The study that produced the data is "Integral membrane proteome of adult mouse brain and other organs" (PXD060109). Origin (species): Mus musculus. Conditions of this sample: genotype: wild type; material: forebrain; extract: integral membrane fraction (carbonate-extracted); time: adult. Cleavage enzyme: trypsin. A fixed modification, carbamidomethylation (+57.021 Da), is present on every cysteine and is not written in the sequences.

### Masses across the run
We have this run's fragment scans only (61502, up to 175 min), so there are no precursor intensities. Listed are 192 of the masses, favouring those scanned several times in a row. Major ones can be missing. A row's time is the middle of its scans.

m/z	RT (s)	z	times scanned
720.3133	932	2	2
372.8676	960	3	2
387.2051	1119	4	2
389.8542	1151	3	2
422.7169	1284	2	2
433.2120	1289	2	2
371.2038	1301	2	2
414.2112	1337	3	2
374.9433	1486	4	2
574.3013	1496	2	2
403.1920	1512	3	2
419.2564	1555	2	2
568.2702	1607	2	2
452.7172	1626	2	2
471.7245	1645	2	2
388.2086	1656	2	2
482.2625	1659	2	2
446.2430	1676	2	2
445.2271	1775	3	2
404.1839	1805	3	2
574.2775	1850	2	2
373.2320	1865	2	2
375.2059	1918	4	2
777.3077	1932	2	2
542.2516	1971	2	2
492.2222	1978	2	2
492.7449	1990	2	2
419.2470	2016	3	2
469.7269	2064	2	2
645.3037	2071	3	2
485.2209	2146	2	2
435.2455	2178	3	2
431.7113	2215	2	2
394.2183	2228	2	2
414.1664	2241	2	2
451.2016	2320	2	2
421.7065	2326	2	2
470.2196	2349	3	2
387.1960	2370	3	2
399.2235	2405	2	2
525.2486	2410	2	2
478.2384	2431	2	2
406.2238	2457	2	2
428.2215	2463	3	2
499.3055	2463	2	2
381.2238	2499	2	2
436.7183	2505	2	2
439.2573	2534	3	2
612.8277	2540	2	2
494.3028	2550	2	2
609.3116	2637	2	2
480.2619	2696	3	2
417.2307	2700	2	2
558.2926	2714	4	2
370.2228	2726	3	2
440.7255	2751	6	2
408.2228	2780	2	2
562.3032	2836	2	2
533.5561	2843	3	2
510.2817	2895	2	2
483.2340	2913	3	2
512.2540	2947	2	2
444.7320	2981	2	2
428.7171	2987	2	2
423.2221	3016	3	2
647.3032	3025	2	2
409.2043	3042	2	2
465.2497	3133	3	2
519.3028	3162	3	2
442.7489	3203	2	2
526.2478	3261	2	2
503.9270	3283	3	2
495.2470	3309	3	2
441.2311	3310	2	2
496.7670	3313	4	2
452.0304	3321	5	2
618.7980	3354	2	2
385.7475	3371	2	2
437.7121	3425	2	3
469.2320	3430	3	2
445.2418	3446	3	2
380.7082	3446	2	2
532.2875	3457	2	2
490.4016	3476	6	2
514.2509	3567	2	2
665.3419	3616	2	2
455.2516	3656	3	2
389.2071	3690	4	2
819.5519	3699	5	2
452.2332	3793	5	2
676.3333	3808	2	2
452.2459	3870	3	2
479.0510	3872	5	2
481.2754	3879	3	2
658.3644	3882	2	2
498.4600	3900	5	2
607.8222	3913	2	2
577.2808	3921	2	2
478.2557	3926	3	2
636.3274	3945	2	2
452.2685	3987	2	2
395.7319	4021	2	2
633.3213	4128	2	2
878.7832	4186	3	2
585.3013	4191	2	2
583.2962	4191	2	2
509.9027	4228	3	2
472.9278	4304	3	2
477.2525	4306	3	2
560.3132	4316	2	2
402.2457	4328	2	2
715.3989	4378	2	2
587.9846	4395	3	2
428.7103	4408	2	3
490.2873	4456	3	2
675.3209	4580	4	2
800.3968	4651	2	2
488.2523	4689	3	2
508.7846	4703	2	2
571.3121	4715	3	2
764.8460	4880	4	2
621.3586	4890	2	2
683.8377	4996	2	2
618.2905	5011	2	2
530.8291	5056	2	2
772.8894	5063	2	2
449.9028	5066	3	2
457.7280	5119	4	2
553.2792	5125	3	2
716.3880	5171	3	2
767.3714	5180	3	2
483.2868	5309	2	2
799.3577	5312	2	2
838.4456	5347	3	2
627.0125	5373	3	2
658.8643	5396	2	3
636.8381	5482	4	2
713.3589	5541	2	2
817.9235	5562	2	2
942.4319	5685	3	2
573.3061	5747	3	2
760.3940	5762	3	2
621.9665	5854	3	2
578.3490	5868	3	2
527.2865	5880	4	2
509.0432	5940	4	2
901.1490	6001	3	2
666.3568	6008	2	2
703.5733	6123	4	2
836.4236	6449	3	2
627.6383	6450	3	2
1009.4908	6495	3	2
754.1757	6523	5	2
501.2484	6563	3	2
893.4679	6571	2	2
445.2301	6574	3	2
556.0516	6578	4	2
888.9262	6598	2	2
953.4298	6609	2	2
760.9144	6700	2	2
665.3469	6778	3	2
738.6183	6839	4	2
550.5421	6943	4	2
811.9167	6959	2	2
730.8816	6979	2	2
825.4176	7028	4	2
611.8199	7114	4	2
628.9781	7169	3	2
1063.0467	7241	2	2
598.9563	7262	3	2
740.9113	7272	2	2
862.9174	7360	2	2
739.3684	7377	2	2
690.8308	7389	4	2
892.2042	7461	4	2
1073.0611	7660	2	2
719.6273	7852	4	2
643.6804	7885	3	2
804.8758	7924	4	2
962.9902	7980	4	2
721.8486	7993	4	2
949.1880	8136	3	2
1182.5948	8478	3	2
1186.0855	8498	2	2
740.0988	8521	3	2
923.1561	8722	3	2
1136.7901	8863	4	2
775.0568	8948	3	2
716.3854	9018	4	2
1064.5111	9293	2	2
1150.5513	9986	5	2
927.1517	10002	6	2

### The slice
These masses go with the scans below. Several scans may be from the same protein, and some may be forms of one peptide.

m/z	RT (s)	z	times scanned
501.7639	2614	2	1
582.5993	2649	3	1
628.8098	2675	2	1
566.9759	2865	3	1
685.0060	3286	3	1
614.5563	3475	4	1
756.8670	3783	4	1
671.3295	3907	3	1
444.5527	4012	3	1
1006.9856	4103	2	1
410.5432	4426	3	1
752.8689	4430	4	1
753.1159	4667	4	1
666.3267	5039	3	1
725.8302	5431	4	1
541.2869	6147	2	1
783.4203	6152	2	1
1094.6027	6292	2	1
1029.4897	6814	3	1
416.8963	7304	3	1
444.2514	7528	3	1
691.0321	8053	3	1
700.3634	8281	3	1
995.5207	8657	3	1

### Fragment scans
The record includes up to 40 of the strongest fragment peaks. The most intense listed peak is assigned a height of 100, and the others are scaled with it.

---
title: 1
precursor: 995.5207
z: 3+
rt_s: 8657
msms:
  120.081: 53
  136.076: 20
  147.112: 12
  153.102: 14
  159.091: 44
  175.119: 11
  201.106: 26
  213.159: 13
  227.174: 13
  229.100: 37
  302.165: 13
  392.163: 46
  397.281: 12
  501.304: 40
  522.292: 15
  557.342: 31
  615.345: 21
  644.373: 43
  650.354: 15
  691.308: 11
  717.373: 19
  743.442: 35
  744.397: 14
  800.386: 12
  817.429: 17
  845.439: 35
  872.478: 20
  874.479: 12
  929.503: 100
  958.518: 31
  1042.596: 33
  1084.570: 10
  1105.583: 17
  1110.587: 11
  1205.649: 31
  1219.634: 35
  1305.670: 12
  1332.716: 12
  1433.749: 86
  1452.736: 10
Ions assigned: y1 at 175.119, y5 at 557.342, y6 at 644.373, y7 at 743.442, y8 at 872.478, y9 at 929.503, y10 at 1042.596, y11 at 1205.649, y13 at 1433.749, y13^2 at 717.373, b2 at 227.174, b4 at 397.281, b8 at 874.479, b12 at 1305.670, b13 at 1452.736, int PM-CO at 201.106, int PM at 229.100, int PMY at 392.163, int PMYIGE at 691.308, imm(F) at 120.081, imm(Y) at 136.076
Hits:
* LLIGIFCGLCTGFVPMYIGEVSPTALR	0.99
From: Solute carrier family 2, facilitated glucose transporter member 3 (Slc2a3, P32037)

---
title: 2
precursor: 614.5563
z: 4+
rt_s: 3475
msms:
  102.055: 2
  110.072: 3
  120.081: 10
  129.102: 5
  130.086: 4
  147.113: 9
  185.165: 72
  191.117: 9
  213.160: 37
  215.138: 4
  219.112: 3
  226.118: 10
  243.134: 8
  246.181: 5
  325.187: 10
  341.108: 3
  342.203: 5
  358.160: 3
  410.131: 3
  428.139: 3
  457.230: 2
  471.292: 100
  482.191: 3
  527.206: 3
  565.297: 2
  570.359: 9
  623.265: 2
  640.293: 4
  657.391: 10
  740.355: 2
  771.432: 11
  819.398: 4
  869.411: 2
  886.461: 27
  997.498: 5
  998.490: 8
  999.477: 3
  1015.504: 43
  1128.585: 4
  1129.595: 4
Ions assigned: y1 at 147.113, y2 at 246.181, y4 at 471.292, y7 at 819.398, b2 at 219.112, y1-H2O at 129.102, y1-NH3 at 130.086, a2 at 191.117, int GPA at 226.118, int QPV at 325.187, imm(E) at 102.055, imm(H) at 110.072, imm(F) at 120.081
Hits:
* AFEGQAHSGKGPAGVELNSM(+15.99)QPVK	0.60
* none of these	0.40
From: Solute carrier family 2, facilitated glucose transporter member 3 (Slc2a3, P32037), if the peptide is right
Probably co-isolated: VLEDNSVPQVK (2+), giving b2 at 213.160, b3 at 342.203, b4 at 457.230, y5 at 570.359, y6 at 657.391, y7 at 771.432, y8 at 886.461, y9 at 1015.504, y10 at 1128.585

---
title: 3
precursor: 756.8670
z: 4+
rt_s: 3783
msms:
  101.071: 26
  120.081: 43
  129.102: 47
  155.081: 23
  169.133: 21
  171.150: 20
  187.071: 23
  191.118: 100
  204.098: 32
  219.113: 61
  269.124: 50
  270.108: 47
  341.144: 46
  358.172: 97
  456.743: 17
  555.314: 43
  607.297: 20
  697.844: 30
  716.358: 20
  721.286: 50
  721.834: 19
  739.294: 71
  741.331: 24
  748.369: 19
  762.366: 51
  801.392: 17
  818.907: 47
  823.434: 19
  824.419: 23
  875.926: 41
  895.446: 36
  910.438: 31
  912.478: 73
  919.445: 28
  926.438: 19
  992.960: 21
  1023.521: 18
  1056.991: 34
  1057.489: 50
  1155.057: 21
Ions assigned: y2 at 204.098, y4 at 358.172, y7 at 716.358, y9 at 912.478, y9^2 at 456.743, b2 at 219.113, b7 at 741.331, b15^2 at 697.844, b16^2 at 762.366, b17^2 at 818.907, b18^2 at 875.926, b19^2 at 919.445, b20^2 at 992.960, b21^2 at 1056.991, b23^2 at 1155.057, y2-NH3 at 187.071, y4-NH3 at 341.144, y9-NH3 at 895.446, b19-H2O^2 at 910.438, a2 at 191.118, int GP at 155.081, int PGN at 269.124, int PVKET at 555.314, imm(Q) at 101.071, imm(F) at 120.081, b21^2+i at 1057.489
Hits:
* AFEGQAHSGKGPAGVELNSM(+15.99)QPVKETPGNA	0.90
From: Solute carrier family 2, facilitated glucose transporter member 3 (Slc2a3, P32037)

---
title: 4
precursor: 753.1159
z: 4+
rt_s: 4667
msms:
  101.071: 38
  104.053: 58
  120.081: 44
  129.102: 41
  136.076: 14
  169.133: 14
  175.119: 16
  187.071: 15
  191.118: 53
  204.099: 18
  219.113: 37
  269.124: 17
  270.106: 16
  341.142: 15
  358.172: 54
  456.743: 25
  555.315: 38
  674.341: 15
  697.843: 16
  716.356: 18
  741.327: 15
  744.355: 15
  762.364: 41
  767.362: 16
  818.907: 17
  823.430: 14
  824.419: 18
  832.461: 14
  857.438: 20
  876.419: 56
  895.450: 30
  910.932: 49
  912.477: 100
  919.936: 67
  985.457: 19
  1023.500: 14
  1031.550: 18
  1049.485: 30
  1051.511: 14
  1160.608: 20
Relative to scan 3, the neutral mass is about 15.00 Da lighter. Shared peaks include scan 3's b15^2, b16^2, b17^2, y2, y4, y7, y9 and y9^2. Moved by the same mass, divided by the ion's charge: scan 3's b20^2 to 985.457, b21^2 to 1049.485.
Ions assigned: y2 at 204.099, y4 at 358.172, y7 at 716.356, y9 at 912.477, y9^2 at 456.743, b2 at 219.113, b7 at 741.327, b15^2 at 697.843, b16^2 at 762.364, b17^2 at 818.907, b18^2 at 876.419, b19^2 at 919.936, b20^2 at 985.457, b21^2 at 1049.485, y2-NH3 at 187.071, y4-NH3 at 341.142, y9-NH3 at 895.450, y10-NH3 at 1023.500, b19-H2O^2 at 910.932, a2 at 191.118, int PGN at 269.124, int PVKET at 555.315, imm(Q) at 101.071, imm(M) at 104.053, imm(F) at 120.081
Hits:
* AFEGQAHSGKGPAGVELN(+0.98)SMQPVKETPGNA	0.90
From: Solute carrier family 2, facilitated glucose transporter member 3 (Slc2a3, P32037)

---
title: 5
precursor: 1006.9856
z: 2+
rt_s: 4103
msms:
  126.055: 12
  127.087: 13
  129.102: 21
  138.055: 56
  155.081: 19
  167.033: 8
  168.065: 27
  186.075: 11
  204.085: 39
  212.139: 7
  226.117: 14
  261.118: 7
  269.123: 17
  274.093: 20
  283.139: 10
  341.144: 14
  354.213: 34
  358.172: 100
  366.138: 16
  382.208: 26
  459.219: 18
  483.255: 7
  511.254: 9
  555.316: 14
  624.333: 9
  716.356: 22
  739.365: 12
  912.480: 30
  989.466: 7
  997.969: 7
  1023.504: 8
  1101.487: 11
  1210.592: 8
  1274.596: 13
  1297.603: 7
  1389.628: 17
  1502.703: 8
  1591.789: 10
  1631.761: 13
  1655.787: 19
Relative to scan 4, the neutral mass is about 996.48 Da lighter. The peaks in common include that scan's y4, y7 and y9.
Ions assigned: y3 at 261.118, y4 at 358.172, y5 at 459.219, y7 at 716.356, y9 at 912.480, y12 at 1274.596, y13 at 1389.628, y14 at 1502.703, y15 at 1631.761, b2 at 155.081, b3 at 226.117, b4 at 283.139, b5 at 382.208, b6 at 511.254, b7 at 624.333, b8 at 739.365, b11 at 1101.487, b13 at 1297.603, b16 at 1655.787, y4-NH3 at 341.144, y10-NH3 at 1023.504, b16-CH4SO at 1591.789, a2 at 127.087, a5 at 354.213, a6 at 483.255, prec-H2O^2 at 997.969, int PGN at 269.123, int PVKET at 555.316
Hits:
* GPAGVELN(+0.98)SM(+15.99)QPVKETPGNA	0.99
From: Solute carrier family 2, facilitated glucose transporter member 3 (Slc2a3, P32037)

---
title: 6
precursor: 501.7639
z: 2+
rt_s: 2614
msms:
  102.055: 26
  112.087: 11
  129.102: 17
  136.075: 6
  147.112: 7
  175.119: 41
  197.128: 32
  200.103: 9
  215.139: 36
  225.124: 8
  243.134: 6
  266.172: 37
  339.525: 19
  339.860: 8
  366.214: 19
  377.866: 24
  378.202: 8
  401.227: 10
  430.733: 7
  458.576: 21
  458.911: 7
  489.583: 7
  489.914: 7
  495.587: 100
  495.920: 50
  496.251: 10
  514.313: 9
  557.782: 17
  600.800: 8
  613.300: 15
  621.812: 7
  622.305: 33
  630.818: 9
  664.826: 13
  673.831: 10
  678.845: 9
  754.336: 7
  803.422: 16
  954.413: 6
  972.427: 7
Ions assigned: y1 at 175.119, y7 at 803.422, b2 at 200.103, imm(E) at 102.055, imm(R-NH3) at 112.087
Hits:
* AQAVDIETR	0.90
From: Cadherin-12 (Cdh12, Q5RJH3)

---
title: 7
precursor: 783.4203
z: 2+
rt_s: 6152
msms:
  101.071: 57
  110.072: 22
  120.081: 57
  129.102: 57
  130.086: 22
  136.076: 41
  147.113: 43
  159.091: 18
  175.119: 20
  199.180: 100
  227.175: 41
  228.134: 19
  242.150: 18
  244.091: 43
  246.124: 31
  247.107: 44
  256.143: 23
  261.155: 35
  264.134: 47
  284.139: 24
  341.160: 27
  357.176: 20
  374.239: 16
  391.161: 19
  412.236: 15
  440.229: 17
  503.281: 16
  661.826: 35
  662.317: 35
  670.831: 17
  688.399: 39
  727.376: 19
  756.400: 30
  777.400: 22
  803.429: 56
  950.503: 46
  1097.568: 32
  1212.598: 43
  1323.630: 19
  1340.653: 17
Ions assigned: y1 at 147.113, y2 at 261.155, y3 at 374.239, y4 at 503.281, y6 at 688.399, b2 at 227.175, y1-H2O at 129.102, y1-NH3 at 130.086, y11-NH3^2 at 661.826, a2 at 199.180, int LQD at 357.176, int QDF at 391.161, imm(Q) at 101.071, imm(F) at 120.081
Hits:
* LLQDFFNGKELNK	0.99
From: Heat shock cognate 71 kDa protein (Hspa8, P63017) (or a close relative)

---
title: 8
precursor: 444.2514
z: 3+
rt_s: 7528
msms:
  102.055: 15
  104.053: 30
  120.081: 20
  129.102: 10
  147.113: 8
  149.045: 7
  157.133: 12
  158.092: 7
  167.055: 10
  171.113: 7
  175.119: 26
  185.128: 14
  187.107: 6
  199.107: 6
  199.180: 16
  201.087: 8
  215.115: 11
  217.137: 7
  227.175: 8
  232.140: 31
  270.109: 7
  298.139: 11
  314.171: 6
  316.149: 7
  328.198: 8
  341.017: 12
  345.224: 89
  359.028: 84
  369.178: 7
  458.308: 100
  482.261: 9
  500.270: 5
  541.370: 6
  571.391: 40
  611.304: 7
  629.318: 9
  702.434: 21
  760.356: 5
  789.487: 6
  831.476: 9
Ions assigned: y1 at 175.119, y2 at 232.140, y3 at 345.224, y4 at 458.308, y5 at 571.391, y6 at 702.434, y7 at 831.476, b2 at 185.128, b3 at 314.171, b5 at 500.270, b6 at 629.318, b7 at 760.356, y1-NH3 at 158.092, y2-NH3 at 215.115, y3-NH3 at 328.198, b5-H2O at 482.261, b6-H2O at 611.304, a2 at 157.133, int LG at 171.113, int SV at 187.107, int LI-CO at 199.180, int AE at 201.087, int LI at 227.175, int ESV-H2O at 298.139, int ESV at 316.149, imm(E) at 102.055, imm(M) at 104.053
Hits:
* IAESVEMLILGR	0.99
From: Solute carrier family 2, facilitated glucose transporter member 3 (Slc2a3, P32037)

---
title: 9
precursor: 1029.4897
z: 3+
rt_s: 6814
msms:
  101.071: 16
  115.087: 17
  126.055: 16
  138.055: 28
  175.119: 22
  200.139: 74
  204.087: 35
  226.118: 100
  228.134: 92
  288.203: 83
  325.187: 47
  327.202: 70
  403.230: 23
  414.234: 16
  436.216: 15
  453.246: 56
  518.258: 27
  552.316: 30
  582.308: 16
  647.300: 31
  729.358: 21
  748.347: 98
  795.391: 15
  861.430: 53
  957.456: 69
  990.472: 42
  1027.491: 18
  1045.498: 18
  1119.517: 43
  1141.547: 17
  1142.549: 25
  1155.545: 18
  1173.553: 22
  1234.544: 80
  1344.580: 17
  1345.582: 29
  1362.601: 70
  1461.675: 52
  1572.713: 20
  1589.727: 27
Ions assigned: y1 at 175.119, y2 at 288.203, y3 at 403.230, y4 at 518.258, y5 at 647.300, y6 at 748.347, y7 at 861.430, y8 at 990.472, y9 at 1119.517, y10 at 1234.544, y11 at 1362.601, y12 at 1461.675, y13 at 1589.727, y16^2 at 957.456, b2 at 228.134, b3 at 327.202, b4 at 414.234, b6 at 729.358, b9 at 1045.498, b10 at 1173.553, y11-H2O at 1344.580, y11-NH3 at 1345.582, y13-NH3 at 1572.713, b5-H2O at 582.308, b9-H2O at 1027.491, b10-H2O at 1155.545, a2 at 200.139, int QP at 226.118, int PQV at 325.187, int QPQV at 453.246, int PQVQV at 552.316, imm(Q) at 101.071
Hits:
* NLVSWESQTQPQVQVQDEEITEDDLR	0.99
From: Syntaxin-7 (Stx7, O70439)

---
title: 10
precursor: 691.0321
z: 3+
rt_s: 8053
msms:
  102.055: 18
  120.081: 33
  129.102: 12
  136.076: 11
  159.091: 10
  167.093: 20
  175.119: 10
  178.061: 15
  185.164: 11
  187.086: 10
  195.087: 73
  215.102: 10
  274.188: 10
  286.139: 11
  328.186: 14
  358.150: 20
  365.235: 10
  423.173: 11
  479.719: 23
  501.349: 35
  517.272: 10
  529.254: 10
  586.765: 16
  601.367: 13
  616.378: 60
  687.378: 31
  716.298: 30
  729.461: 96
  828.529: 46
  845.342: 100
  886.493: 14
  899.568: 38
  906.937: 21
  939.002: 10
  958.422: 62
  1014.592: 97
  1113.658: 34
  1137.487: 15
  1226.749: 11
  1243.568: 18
Ions assigned: y4 at 501.349, y5 at 616.378, y6 at 729.461, y6^2 at 365.235, y7 at 828.529, y8 at 899.568, y9 at 1014.592, y10 at 1113.658, y11 at 1226.749, y17^2 at 939.002, b2 at 195.087, b3 at 358.150, b7 at 716.298, b8 at 845.342, b8^2 at 423.173, b9 at 958.422, b9^2 at 479.719, b10^2 at 529.254, b11^2 at 586.765, b12 at 1243.568, y1-H2O at 129.102, a2 at 167.093, int VD at 215.102, int VDA at 286.139, int LVD at 328.186, imm(E) at 102.055, imm(Y) at 136.076
Hits:
* GHYTEGAELVDAVLDVVRK	0.99
From: Tubulin beta-4A chain (Tubb4a, Q9D6F9)

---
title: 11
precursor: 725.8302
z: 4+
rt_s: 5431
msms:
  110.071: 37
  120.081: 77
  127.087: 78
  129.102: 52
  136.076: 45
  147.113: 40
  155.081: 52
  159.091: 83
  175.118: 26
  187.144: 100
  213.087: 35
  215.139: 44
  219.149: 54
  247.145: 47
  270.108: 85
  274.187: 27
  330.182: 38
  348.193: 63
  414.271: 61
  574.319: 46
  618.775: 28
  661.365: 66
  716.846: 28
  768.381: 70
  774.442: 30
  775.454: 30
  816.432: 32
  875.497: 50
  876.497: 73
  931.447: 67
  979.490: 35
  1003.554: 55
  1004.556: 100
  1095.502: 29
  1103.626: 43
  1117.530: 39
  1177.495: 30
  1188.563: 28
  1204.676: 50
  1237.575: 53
Ions assigned: no ion series assigned
Hits: no reliable match
Seems to contain ions of: FVTVQTISGTGALR (2+), giving y1 at 175.118, b2 at 247.145, b3 at 348.193, y7 at 661.365, y8 at 774.442, y9 at 875.497, y10 at 1003.554

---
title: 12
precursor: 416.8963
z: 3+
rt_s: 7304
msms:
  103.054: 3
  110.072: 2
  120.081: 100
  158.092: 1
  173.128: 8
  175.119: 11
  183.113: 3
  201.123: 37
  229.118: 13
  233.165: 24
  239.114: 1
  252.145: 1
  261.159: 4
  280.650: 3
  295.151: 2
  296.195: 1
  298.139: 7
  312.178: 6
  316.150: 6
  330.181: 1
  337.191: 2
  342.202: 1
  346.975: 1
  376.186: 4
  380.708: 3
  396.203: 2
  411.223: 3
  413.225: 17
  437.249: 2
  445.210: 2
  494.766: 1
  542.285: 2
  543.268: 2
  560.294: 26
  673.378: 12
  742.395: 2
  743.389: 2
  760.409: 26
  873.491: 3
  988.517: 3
Ions assigned: y1 at 175.119, y2 at 312.178, y3 at 413.225, y4 at 560.294, y4^2 at 280.650, y5 at 673.378, y5^2 at 337.191, y6 at 760.409, y6^2 at 380.708, y7 at 873.491, y7^2 at 437.249, y8 at 988.517, y8^2 at 494.766, b2 at 261.159, b3 at 376.186, y1-NH3 at 158.092, y2-NH3 at 295.151, y4-H2O at 542.285, y4-NH3 at 543.268, y6-H2O at 742.395, y6-NH3 at 743.389, a2 at 233.165, prec-NH3^3 at 411.223, int LS-CO at 173.128, int LS-H2O at 183.113, int LS at 201.123, int LD at 229.118, int TH at 239.114, int DLS-H2O at 298.139, int DLS at 316.150, int LDL at 342.202, imm(H) at 110.072, imm(F) at 120.081
Hits:
* FLDLSLFTHR	0.99
From: Monocarboxylate transporter 1 (Slc16a1, P53986)

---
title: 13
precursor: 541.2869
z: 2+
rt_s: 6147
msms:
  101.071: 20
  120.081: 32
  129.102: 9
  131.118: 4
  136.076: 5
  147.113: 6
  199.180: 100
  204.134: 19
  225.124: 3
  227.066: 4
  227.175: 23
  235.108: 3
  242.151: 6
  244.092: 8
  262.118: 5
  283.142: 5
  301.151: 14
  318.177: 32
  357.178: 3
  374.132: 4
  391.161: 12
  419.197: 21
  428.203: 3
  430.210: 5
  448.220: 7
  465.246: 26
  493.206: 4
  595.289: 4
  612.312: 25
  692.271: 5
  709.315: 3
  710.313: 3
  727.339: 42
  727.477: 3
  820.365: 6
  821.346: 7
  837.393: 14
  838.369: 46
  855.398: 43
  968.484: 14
Relative to scan 7, this peptide measures about 484.27 Da lighter. The peaks in common include scan 7's b2 and y1. Moved by the same mass: that scan's y6 to 204.134 (y2 here).
Ions assigned: y1 at 147.113, y2 at 204.134, y3 at 318.177, y4 at 465.246, y5 at 612.312, y6 at 727.339, y7 at 855.398, y7^2 at 428.203, y8 at 968.484, b2 at 227.175, y1-H2O at 129.102, y3-NH3 at 301.151, y4-NH3 at 448.220, y5-NH3 at 595.289, y6-NH3 at 710.313, y7-H2O at 837.393, y7-NH3 at 838.369, y7-H2O^2 at 419.197, a2 at 199.180, int LQ at 242.151, int QD at 244.092, int FN at 262.118, int LQD at 357.178, int QDF at 391.161, imm(Q) at 101.071, imm(F) at 120.081
Hits:
* LLQDFFNGK	0.99
From: Heat shock cognate 71 kDa protein (Hspa8, P63017) (or a close relative)

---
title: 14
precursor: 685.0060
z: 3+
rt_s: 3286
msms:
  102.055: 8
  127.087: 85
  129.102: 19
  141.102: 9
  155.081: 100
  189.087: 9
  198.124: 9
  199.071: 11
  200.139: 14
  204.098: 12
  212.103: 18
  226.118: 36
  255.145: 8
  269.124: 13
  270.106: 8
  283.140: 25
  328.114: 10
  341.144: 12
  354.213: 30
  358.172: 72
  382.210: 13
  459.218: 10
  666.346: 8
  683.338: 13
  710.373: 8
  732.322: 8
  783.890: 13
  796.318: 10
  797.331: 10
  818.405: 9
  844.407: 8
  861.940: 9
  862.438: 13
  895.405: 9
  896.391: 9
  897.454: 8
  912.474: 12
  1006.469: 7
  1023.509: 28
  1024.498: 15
Ions assigned: no ion series assigned
Hits: no peptide assigned

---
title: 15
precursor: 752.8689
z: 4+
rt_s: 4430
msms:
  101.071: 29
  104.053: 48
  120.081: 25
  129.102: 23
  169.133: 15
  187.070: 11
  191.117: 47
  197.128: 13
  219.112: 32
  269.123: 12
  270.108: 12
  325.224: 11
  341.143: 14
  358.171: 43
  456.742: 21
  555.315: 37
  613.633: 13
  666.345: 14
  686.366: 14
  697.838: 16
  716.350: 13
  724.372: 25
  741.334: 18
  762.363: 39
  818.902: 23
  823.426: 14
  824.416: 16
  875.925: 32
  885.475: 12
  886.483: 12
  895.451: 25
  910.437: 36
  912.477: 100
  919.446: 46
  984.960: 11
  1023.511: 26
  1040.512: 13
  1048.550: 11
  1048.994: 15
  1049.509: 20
Compared with scan 4, the neutral mass is about 0.99 Da lighter. Shared peaks include that scan's b7, b15^2, b16^2, b17^2, y4, y7, y9 and y9^2. Shifted by that mass, divided by the ion's charge: that scan's b18^2 to 875.925, b19^2 to 919.446, b20^2 to 984.960, b21^2 to 1048.994.
Ions assigned: y4 at 358.171, y7 at 716.350, y9 at 912.477, y9^2 at 456.742, b2 at 219.112, b7 at 741.334, b15^2 at 697.838, b16^2 at 762.363, b17^2 at 818.902, b18^2 at 875.925, b19^2 at 919.446, b20^2 at 984.960, b21^2 at 1048.994, y2-NH3 at 187.070, y4-NH3 at 341.143, y9-NH3 at 895.451, y10-NH3 at 1023.511, b19-H2O^2 at 910.437, a2 at 191.117, int PV-CO at 169.133, int PV at 197.128, int PGN at 269.123, int PVK at 325.224, int PVKET at 555.315, imm(Q) at 101.071, imm(M) at 104.053, imm(F) at 120.081
Hits:
* AFEGQAHSGKGPAGVELNSMQPVKETPGNA	0.90
From: Solute carrier family 2, facilitated glucose transporter member 3 (Slc2a3, P32037)

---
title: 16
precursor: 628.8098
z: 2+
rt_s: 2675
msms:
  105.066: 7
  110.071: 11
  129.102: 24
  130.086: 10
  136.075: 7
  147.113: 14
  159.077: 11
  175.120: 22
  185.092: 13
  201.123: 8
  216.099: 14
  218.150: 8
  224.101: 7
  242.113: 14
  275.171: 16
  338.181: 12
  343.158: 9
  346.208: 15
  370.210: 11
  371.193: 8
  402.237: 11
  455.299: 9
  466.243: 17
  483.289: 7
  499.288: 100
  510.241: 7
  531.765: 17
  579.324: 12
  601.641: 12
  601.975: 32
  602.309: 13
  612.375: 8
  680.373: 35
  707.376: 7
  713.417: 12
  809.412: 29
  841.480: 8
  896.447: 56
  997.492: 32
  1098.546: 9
Ions assigned: y1 at 175.120, y2 at 338.181, y3 at 466.243, y4 at 579.324, y5 at 680.373, y6 at 809.412, y7 at 896.447, y8 at 997.492, y9 at 1098.546, b2 at 159.077, b3-H2O at 242.113, b4-H2O at 343.158, imm(Y) at 136.075
Hits:
* ASTTSETIQYR	0.99
From: Corticotropin-releasing factor receptor 1 (Crhr1, P35347) (or a close relative)

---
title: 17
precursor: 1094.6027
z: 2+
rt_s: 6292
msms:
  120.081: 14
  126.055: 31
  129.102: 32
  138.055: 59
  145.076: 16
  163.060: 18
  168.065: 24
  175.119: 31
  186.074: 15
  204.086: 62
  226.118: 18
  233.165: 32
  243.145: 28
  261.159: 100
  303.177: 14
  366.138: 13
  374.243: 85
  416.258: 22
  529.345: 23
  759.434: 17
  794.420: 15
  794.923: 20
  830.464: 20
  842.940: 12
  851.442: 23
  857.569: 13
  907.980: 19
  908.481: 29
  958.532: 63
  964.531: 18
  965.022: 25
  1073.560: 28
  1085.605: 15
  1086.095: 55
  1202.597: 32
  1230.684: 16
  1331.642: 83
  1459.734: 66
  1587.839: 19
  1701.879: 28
Ions assigned: y1 at 175.119, y2 at 303.177, y3 at 416.258, y4 at 529.345, y6 at 759.434, y7 at 830.464, y8 at 958.532, y9 at 1073.560, y10 at 1202.597, y11 at 1331.642, y12 at 1459.734, y13 at 1587.839, y13^2 at 794.420, y14 at 1701.879, y14^2 at 851.442, y15^2 at 907.980, y16^2 at 964.531, b2 at 261.159, b3 at 374.243, b7 at 857.569, b10 at 1230.684, y14-NH3^2 at 842.940, b2-H2O at 243.145, a2 at 233.165, prec-H2O^2 at 1085.605, prec-NH3^2 at 1086.095, imm(F) at 120.081, y13^2+i at 794.923, y15^2+i at 908.481
Hits:
* FLLINKKEEDQATEILQR	0.99
From: Solute carrier family 2, facilitated glucose transporter member 3 (Slc2a3, P32037)

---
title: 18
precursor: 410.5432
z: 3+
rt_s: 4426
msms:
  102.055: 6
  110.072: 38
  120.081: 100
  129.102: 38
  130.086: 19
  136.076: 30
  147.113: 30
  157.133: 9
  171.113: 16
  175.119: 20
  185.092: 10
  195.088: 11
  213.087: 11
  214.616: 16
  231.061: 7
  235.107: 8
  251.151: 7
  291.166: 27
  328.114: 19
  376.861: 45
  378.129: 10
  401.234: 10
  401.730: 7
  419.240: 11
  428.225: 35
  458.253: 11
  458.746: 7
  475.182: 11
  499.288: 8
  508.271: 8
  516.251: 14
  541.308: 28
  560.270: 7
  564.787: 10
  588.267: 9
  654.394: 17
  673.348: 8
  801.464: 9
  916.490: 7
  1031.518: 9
Ions assigned: y1 at 147.113, y3 at 291.166, y4 at 428.225, y4^2 at 214.616, y5 at 541.308, y6 at 654.394, y7 at 801.464, y7^2 at 401.234, y8 at 916.490, y8^2 at 458.746, y9 at 1031.518, y10^2 at 564.787, y10^3 at 376.861, y1-H2O at 129.102, y1-NH3 at 130.086, a2 at 171.113, int PD-CO at 185.092, int HG at 195.088, int PD at 213.087, int DD at 231.061, int LH at 251.151, int PDD at 328.114, int DDF at 378.129, int PDDF at 475.182, int PDDFL at 588.267, imm(H) at 110.072, imm(F) at 120.081
Hits:
* TPDDFLLHGSK	0.99
From: G protein-regulated inducer of neurite outgrowth 3 (Gprin3, Q8BWS5)

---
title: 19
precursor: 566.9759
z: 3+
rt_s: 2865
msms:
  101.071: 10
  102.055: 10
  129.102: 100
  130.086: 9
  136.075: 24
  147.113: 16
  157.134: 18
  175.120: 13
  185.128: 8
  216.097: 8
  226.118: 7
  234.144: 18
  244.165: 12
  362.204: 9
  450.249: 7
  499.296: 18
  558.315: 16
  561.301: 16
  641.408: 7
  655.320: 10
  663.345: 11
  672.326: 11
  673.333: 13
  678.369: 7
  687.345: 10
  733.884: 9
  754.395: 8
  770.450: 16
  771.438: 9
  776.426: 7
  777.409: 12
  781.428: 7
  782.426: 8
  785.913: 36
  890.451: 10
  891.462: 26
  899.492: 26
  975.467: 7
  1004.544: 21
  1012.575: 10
Ions assigned: y1 at 147.113, y2 at 244.165, y5 at 641.408, y6 at 770.450, y7 at 899.492, y7^2 at 450.249, y8 at 1012.575, y11^2 at 678.369, y13^2 at 785.913, b6 at 687.345, y1-H2O at 129.102, y1-NH3 at 130.086, y12-NH3^2 at 733.884, prec-NH3^3 at 561.301, imm(Q) at 101.071, imm(E) at 102.055
Hits:
* KSQQNTLEELRQPK	0.99
From: G protein-regulated inducer of neurite outgrowth 3 (Gprin3, Q8BWS5)

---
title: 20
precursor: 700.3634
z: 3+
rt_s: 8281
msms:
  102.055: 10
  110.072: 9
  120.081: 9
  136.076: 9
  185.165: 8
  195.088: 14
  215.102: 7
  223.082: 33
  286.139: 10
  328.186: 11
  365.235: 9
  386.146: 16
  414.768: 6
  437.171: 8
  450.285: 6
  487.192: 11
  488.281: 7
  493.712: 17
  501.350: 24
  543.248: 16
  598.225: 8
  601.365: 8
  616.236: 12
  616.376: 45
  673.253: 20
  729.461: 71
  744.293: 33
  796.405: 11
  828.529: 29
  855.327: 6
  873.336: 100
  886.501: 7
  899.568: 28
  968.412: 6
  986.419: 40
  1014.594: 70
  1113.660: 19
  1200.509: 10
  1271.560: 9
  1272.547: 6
Compared with scan 10, this peptide measures about 27.99 Da heavier. The peaks in common include scan 10's y4, y5, y6, y6^2, y7, y8, y9 and y10. Moved by the same mass, divided by the ion's charge: that scan's b2 to 223.082, b3 to 386.146, b7 to 744.293, b8 to 873.336, b8^2 to 437.171.
Ions assigned: y4 at 501.350, y5 at 616.376, y6 at 729.461, y6^2 at 365.235, y7 at 828.529, y7^2 at 414.768, y8 at 899.568, y8^2 at 450.285, y9 at 1014.594, y10 at 1113.660, b2 at 223.082, b3 at 386.146, b4 at 487.192, b5 at 616.236, b6 at 673.253, b7 at 744.293, b8 at 873.336, b8^2 at 437.171, b9 at 986.419, b9^2 at 493.712, b10^2 at 543.248, b11 at 1200.509, b12 at 1271.560, b5-H2O at 598.225, b8-H2O at 855.327, b9-H2O at 968.412, a2 at 195.088, int VD at 215.102, int VDA at 286.139, int LVD at 328.186, imm(E) at 102.055, imm(H) at 110.072, imm(Y) at 136.076
Hits:
* (+27.99)-GHYTEGAELVDAVLDVVRK	0.85
* none of these	0.15
From: Tubulin beta-4A chain (Tubb4a, Q9D6F9)

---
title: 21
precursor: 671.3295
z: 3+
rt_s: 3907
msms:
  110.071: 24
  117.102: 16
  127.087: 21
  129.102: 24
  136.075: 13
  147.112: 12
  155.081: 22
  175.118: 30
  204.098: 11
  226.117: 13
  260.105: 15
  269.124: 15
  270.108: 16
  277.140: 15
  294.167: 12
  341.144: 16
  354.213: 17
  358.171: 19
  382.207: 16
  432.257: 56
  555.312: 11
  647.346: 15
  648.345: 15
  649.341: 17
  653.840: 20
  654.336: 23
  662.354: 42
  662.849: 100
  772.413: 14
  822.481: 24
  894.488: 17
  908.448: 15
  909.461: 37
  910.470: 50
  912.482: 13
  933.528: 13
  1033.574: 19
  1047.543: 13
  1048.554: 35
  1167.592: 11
Against scan 5, the neutral mass is about 0.99 Da lighter. Shared peaks include scan 5's b2, b3, b5, y4 and y9.
Ions assigned: y2 at 204.098, y4 at 358.171, y9 at 912.482, b2 at 155.081, b3 at 226.117, b5 at 382.207, y4-NH3 at 341.144, b10-CH4SO at 908.448, a2 at 127.087, a5 at 354.213
Hits:
* GPAGVELNSM(+15.99)QPVKETPGNA	0.90
From: Solute carrier family 2, facilitated glucose transporter member 3 (Slc2a3, P32037)

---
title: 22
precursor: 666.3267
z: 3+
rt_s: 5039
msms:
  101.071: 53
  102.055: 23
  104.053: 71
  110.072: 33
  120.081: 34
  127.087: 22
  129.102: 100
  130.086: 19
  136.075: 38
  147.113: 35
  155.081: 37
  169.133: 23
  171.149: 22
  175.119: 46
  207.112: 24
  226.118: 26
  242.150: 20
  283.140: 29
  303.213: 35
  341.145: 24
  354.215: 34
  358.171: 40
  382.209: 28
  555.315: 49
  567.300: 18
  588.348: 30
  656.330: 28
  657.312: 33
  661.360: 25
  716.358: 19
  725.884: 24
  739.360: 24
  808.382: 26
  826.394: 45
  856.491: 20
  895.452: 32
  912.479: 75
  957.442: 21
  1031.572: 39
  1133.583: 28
Against scan 5, this peptide measures about 16.00 Da lighter. Shared peaks include scan 5's b2, b3, b4, b5, b8, y4, y7 and y9.
Ions assigned: y4 at 358.171, y7 at 716.358, y9 at 912.479, y15^2 at 808.382, b2 at 155.081, b3 at 226.118, b4 at 283.140, b5 at 382.209, b8 at 739.360, b9 at 826.394, b10 at 957.442, y4-NH3 at 341.145, y9-NH3 at 895.452, a2 at 127.087, a5 at 354.215, int PVKET at 555.315, imm(Q) at 101.071, imm(E) at 102.055, imm(M) at 104.053
Hits:
* GPAGVELN(+0.98)SMQPVKETPGNA	0.95
From: Solute carrier family 2, facilitated glucose transporter member 3 (Slc2a3, P32037)

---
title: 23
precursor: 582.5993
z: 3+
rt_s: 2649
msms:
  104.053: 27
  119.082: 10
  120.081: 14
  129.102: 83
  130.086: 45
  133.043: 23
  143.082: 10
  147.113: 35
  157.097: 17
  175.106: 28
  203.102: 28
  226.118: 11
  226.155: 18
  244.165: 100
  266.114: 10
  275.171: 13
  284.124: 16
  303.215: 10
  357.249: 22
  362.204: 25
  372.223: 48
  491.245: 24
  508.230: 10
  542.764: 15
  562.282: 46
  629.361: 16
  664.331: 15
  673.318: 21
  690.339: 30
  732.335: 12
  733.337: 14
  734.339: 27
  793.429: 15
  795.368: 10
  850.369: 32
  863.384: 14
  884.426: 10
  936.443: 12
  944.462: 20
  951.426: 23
Ions assigned: y1 at 147.113, y3 at 275.171, y4 at 362.204, y5 at 491.245, y6 at 562.282, y7 at 690.339, y8 at 850.369, y9 at 951.426, b6 at 664.331, b7 at 795.368, y1-H2O at 129.102, y1-NH3 at 130.086, y7-NH3 at 673.318, imm(M) at 104.053, imm(F) at 120.081, imm(C(cam)) at 133.043
Hits:
* FKEASTMTCQAESGAK	0.99
From: G protein-regulated inducer of neurite outgrowth 3 (Gprin3, Q8BWS5)

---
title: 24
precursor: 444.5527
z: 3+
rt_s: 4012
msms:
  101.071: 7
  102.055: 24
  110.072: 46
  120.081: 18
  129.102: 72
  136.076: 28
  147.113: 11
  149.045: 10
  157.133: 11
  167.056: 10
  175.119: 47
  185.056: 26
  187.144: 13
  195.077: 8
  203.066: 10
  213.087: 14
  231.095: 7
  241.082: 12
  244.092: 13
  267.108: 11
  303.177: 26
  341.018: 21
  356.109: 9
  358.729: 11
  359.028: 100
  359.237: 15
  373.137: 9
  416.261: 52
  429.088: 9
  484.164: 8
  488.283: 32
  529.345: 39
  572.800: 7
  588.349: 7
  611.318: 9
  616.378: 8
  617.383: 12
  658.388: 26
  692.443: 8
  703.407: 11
Compared with scan 17, the neutral mass is about 856.55 Da lighter. The peaks in common include that scan's y1, y2, y3 and y4.
Ions assigned: y1 at 175.119, y2 at 303.177, y3 at 416.261, y4 at 529.345, y5 at 658.388, b2-H2O at 241.082, b3-H2O at 356.109, b4-H2O at 484.164, a1 at 102.055, a2 at 231.095, int EDQ at 373.137, imm(Q) at 101.071
Hits:
* EEDQATEILQR	0.99
From: Solute carrier family 2, facilitated glucose transporter member 3 (Slc2a3, P32037)

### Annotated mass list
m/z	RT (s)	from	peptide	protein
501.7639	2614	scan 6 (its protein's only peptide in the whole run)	AQAVDIETR	Cdh12 (rests on one peptide)
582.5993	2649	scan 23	FKEASTMTCQAESGAK	Gprin3
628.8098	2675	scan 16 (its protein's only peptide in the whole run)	ASTTSETIQYR	Crhr1 (or a close relative) (rests on one peptide)
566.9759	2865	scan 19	KSQQNTLEELRQPK	Gprin3
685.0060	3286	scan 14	unlabelled	-
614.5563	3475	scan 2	AFEGQAHSGKGPAGVELNSM(+15.99)QPVK (uncertain)	Slc2a3, if the peptide is right
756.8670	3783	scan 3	AFEGQAHSGKGPAGVELNSM(+15.99)QPVKETPGNA	Slc2a3
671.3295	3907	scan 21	GPAGVELNSM(+15.99)QPVKETPGNA	Slc2a3
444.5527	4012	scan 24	EEDQATEILQR	Slc2a3
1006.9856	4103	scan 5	GPAGVELN(+0.98)SM(+15.99)QPVKETPGNA	Slc2a3
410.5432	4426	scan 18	TPDDFLLHGSK	Gprin3
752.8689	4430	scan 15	AFEGQAHSGKGPAGVELNSMQPVKETPGNA	Slc2a3
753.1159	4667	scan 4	AFEGQAHSGKGPAGVELN(+0.98)SMQPVKETPGNA	Slc2a3
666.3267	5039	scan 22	GPAGVELN(+0.98)SMQPVKETPGNA	Slc2a3
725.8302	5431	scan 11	unlabelled	-
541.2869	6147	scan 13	LLQDFFNGK	Hspa8 (or a close relative)
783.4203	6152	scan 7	LLQDFFNGKELNK	Hspa8 (or a close relative)
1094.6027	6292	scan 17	FLLINKKEEDQATEILQR	Slc2a3
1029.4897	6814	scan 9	NLVSWESQTQPQVQVQDEEITEDDLR	Stx7
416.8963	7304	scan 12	FLDLSLFTHR	Slc16a1
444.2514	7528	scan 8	IAESVEMLILGR	Slc2a3
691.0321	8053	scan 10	GHYTEGAELVDAVLDVVRK	Tubb4a
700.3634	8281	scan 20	(+27.99)-GHYTEGAELVDAVLDVVRK	Tubb4a
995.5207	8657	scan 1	LLIGIFCGLCTGFVPMYIGEVSPTALR	Slc2a3

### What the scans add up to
- Scans 1, 3, 4, 5, 8, 15, 17, 21, 22 and 24: 6 peptides of Solute carrier family 2, facilitated glucose transporter member 3 (Slc2a3, P32037). These scans cover residues 113-151, 211-228 and 464-493 of its 493 residues. Scan 2 may belong here too.
- Scans 7 and 13: 2 peptides of Heat shock cognate 71 kDa protein (Hspa8, P63017). These scans cover residues 349-361 of its 646 residues. Each could also come from a close relative.
- Scans 18, 19 and 23: 3 peptides of G protein-regulated inducer of neurite outgrowth 3 (Gprin3, Q8BWS5). These scans cover residues 94-104, 286-301 and 576-589 of its 763 residues.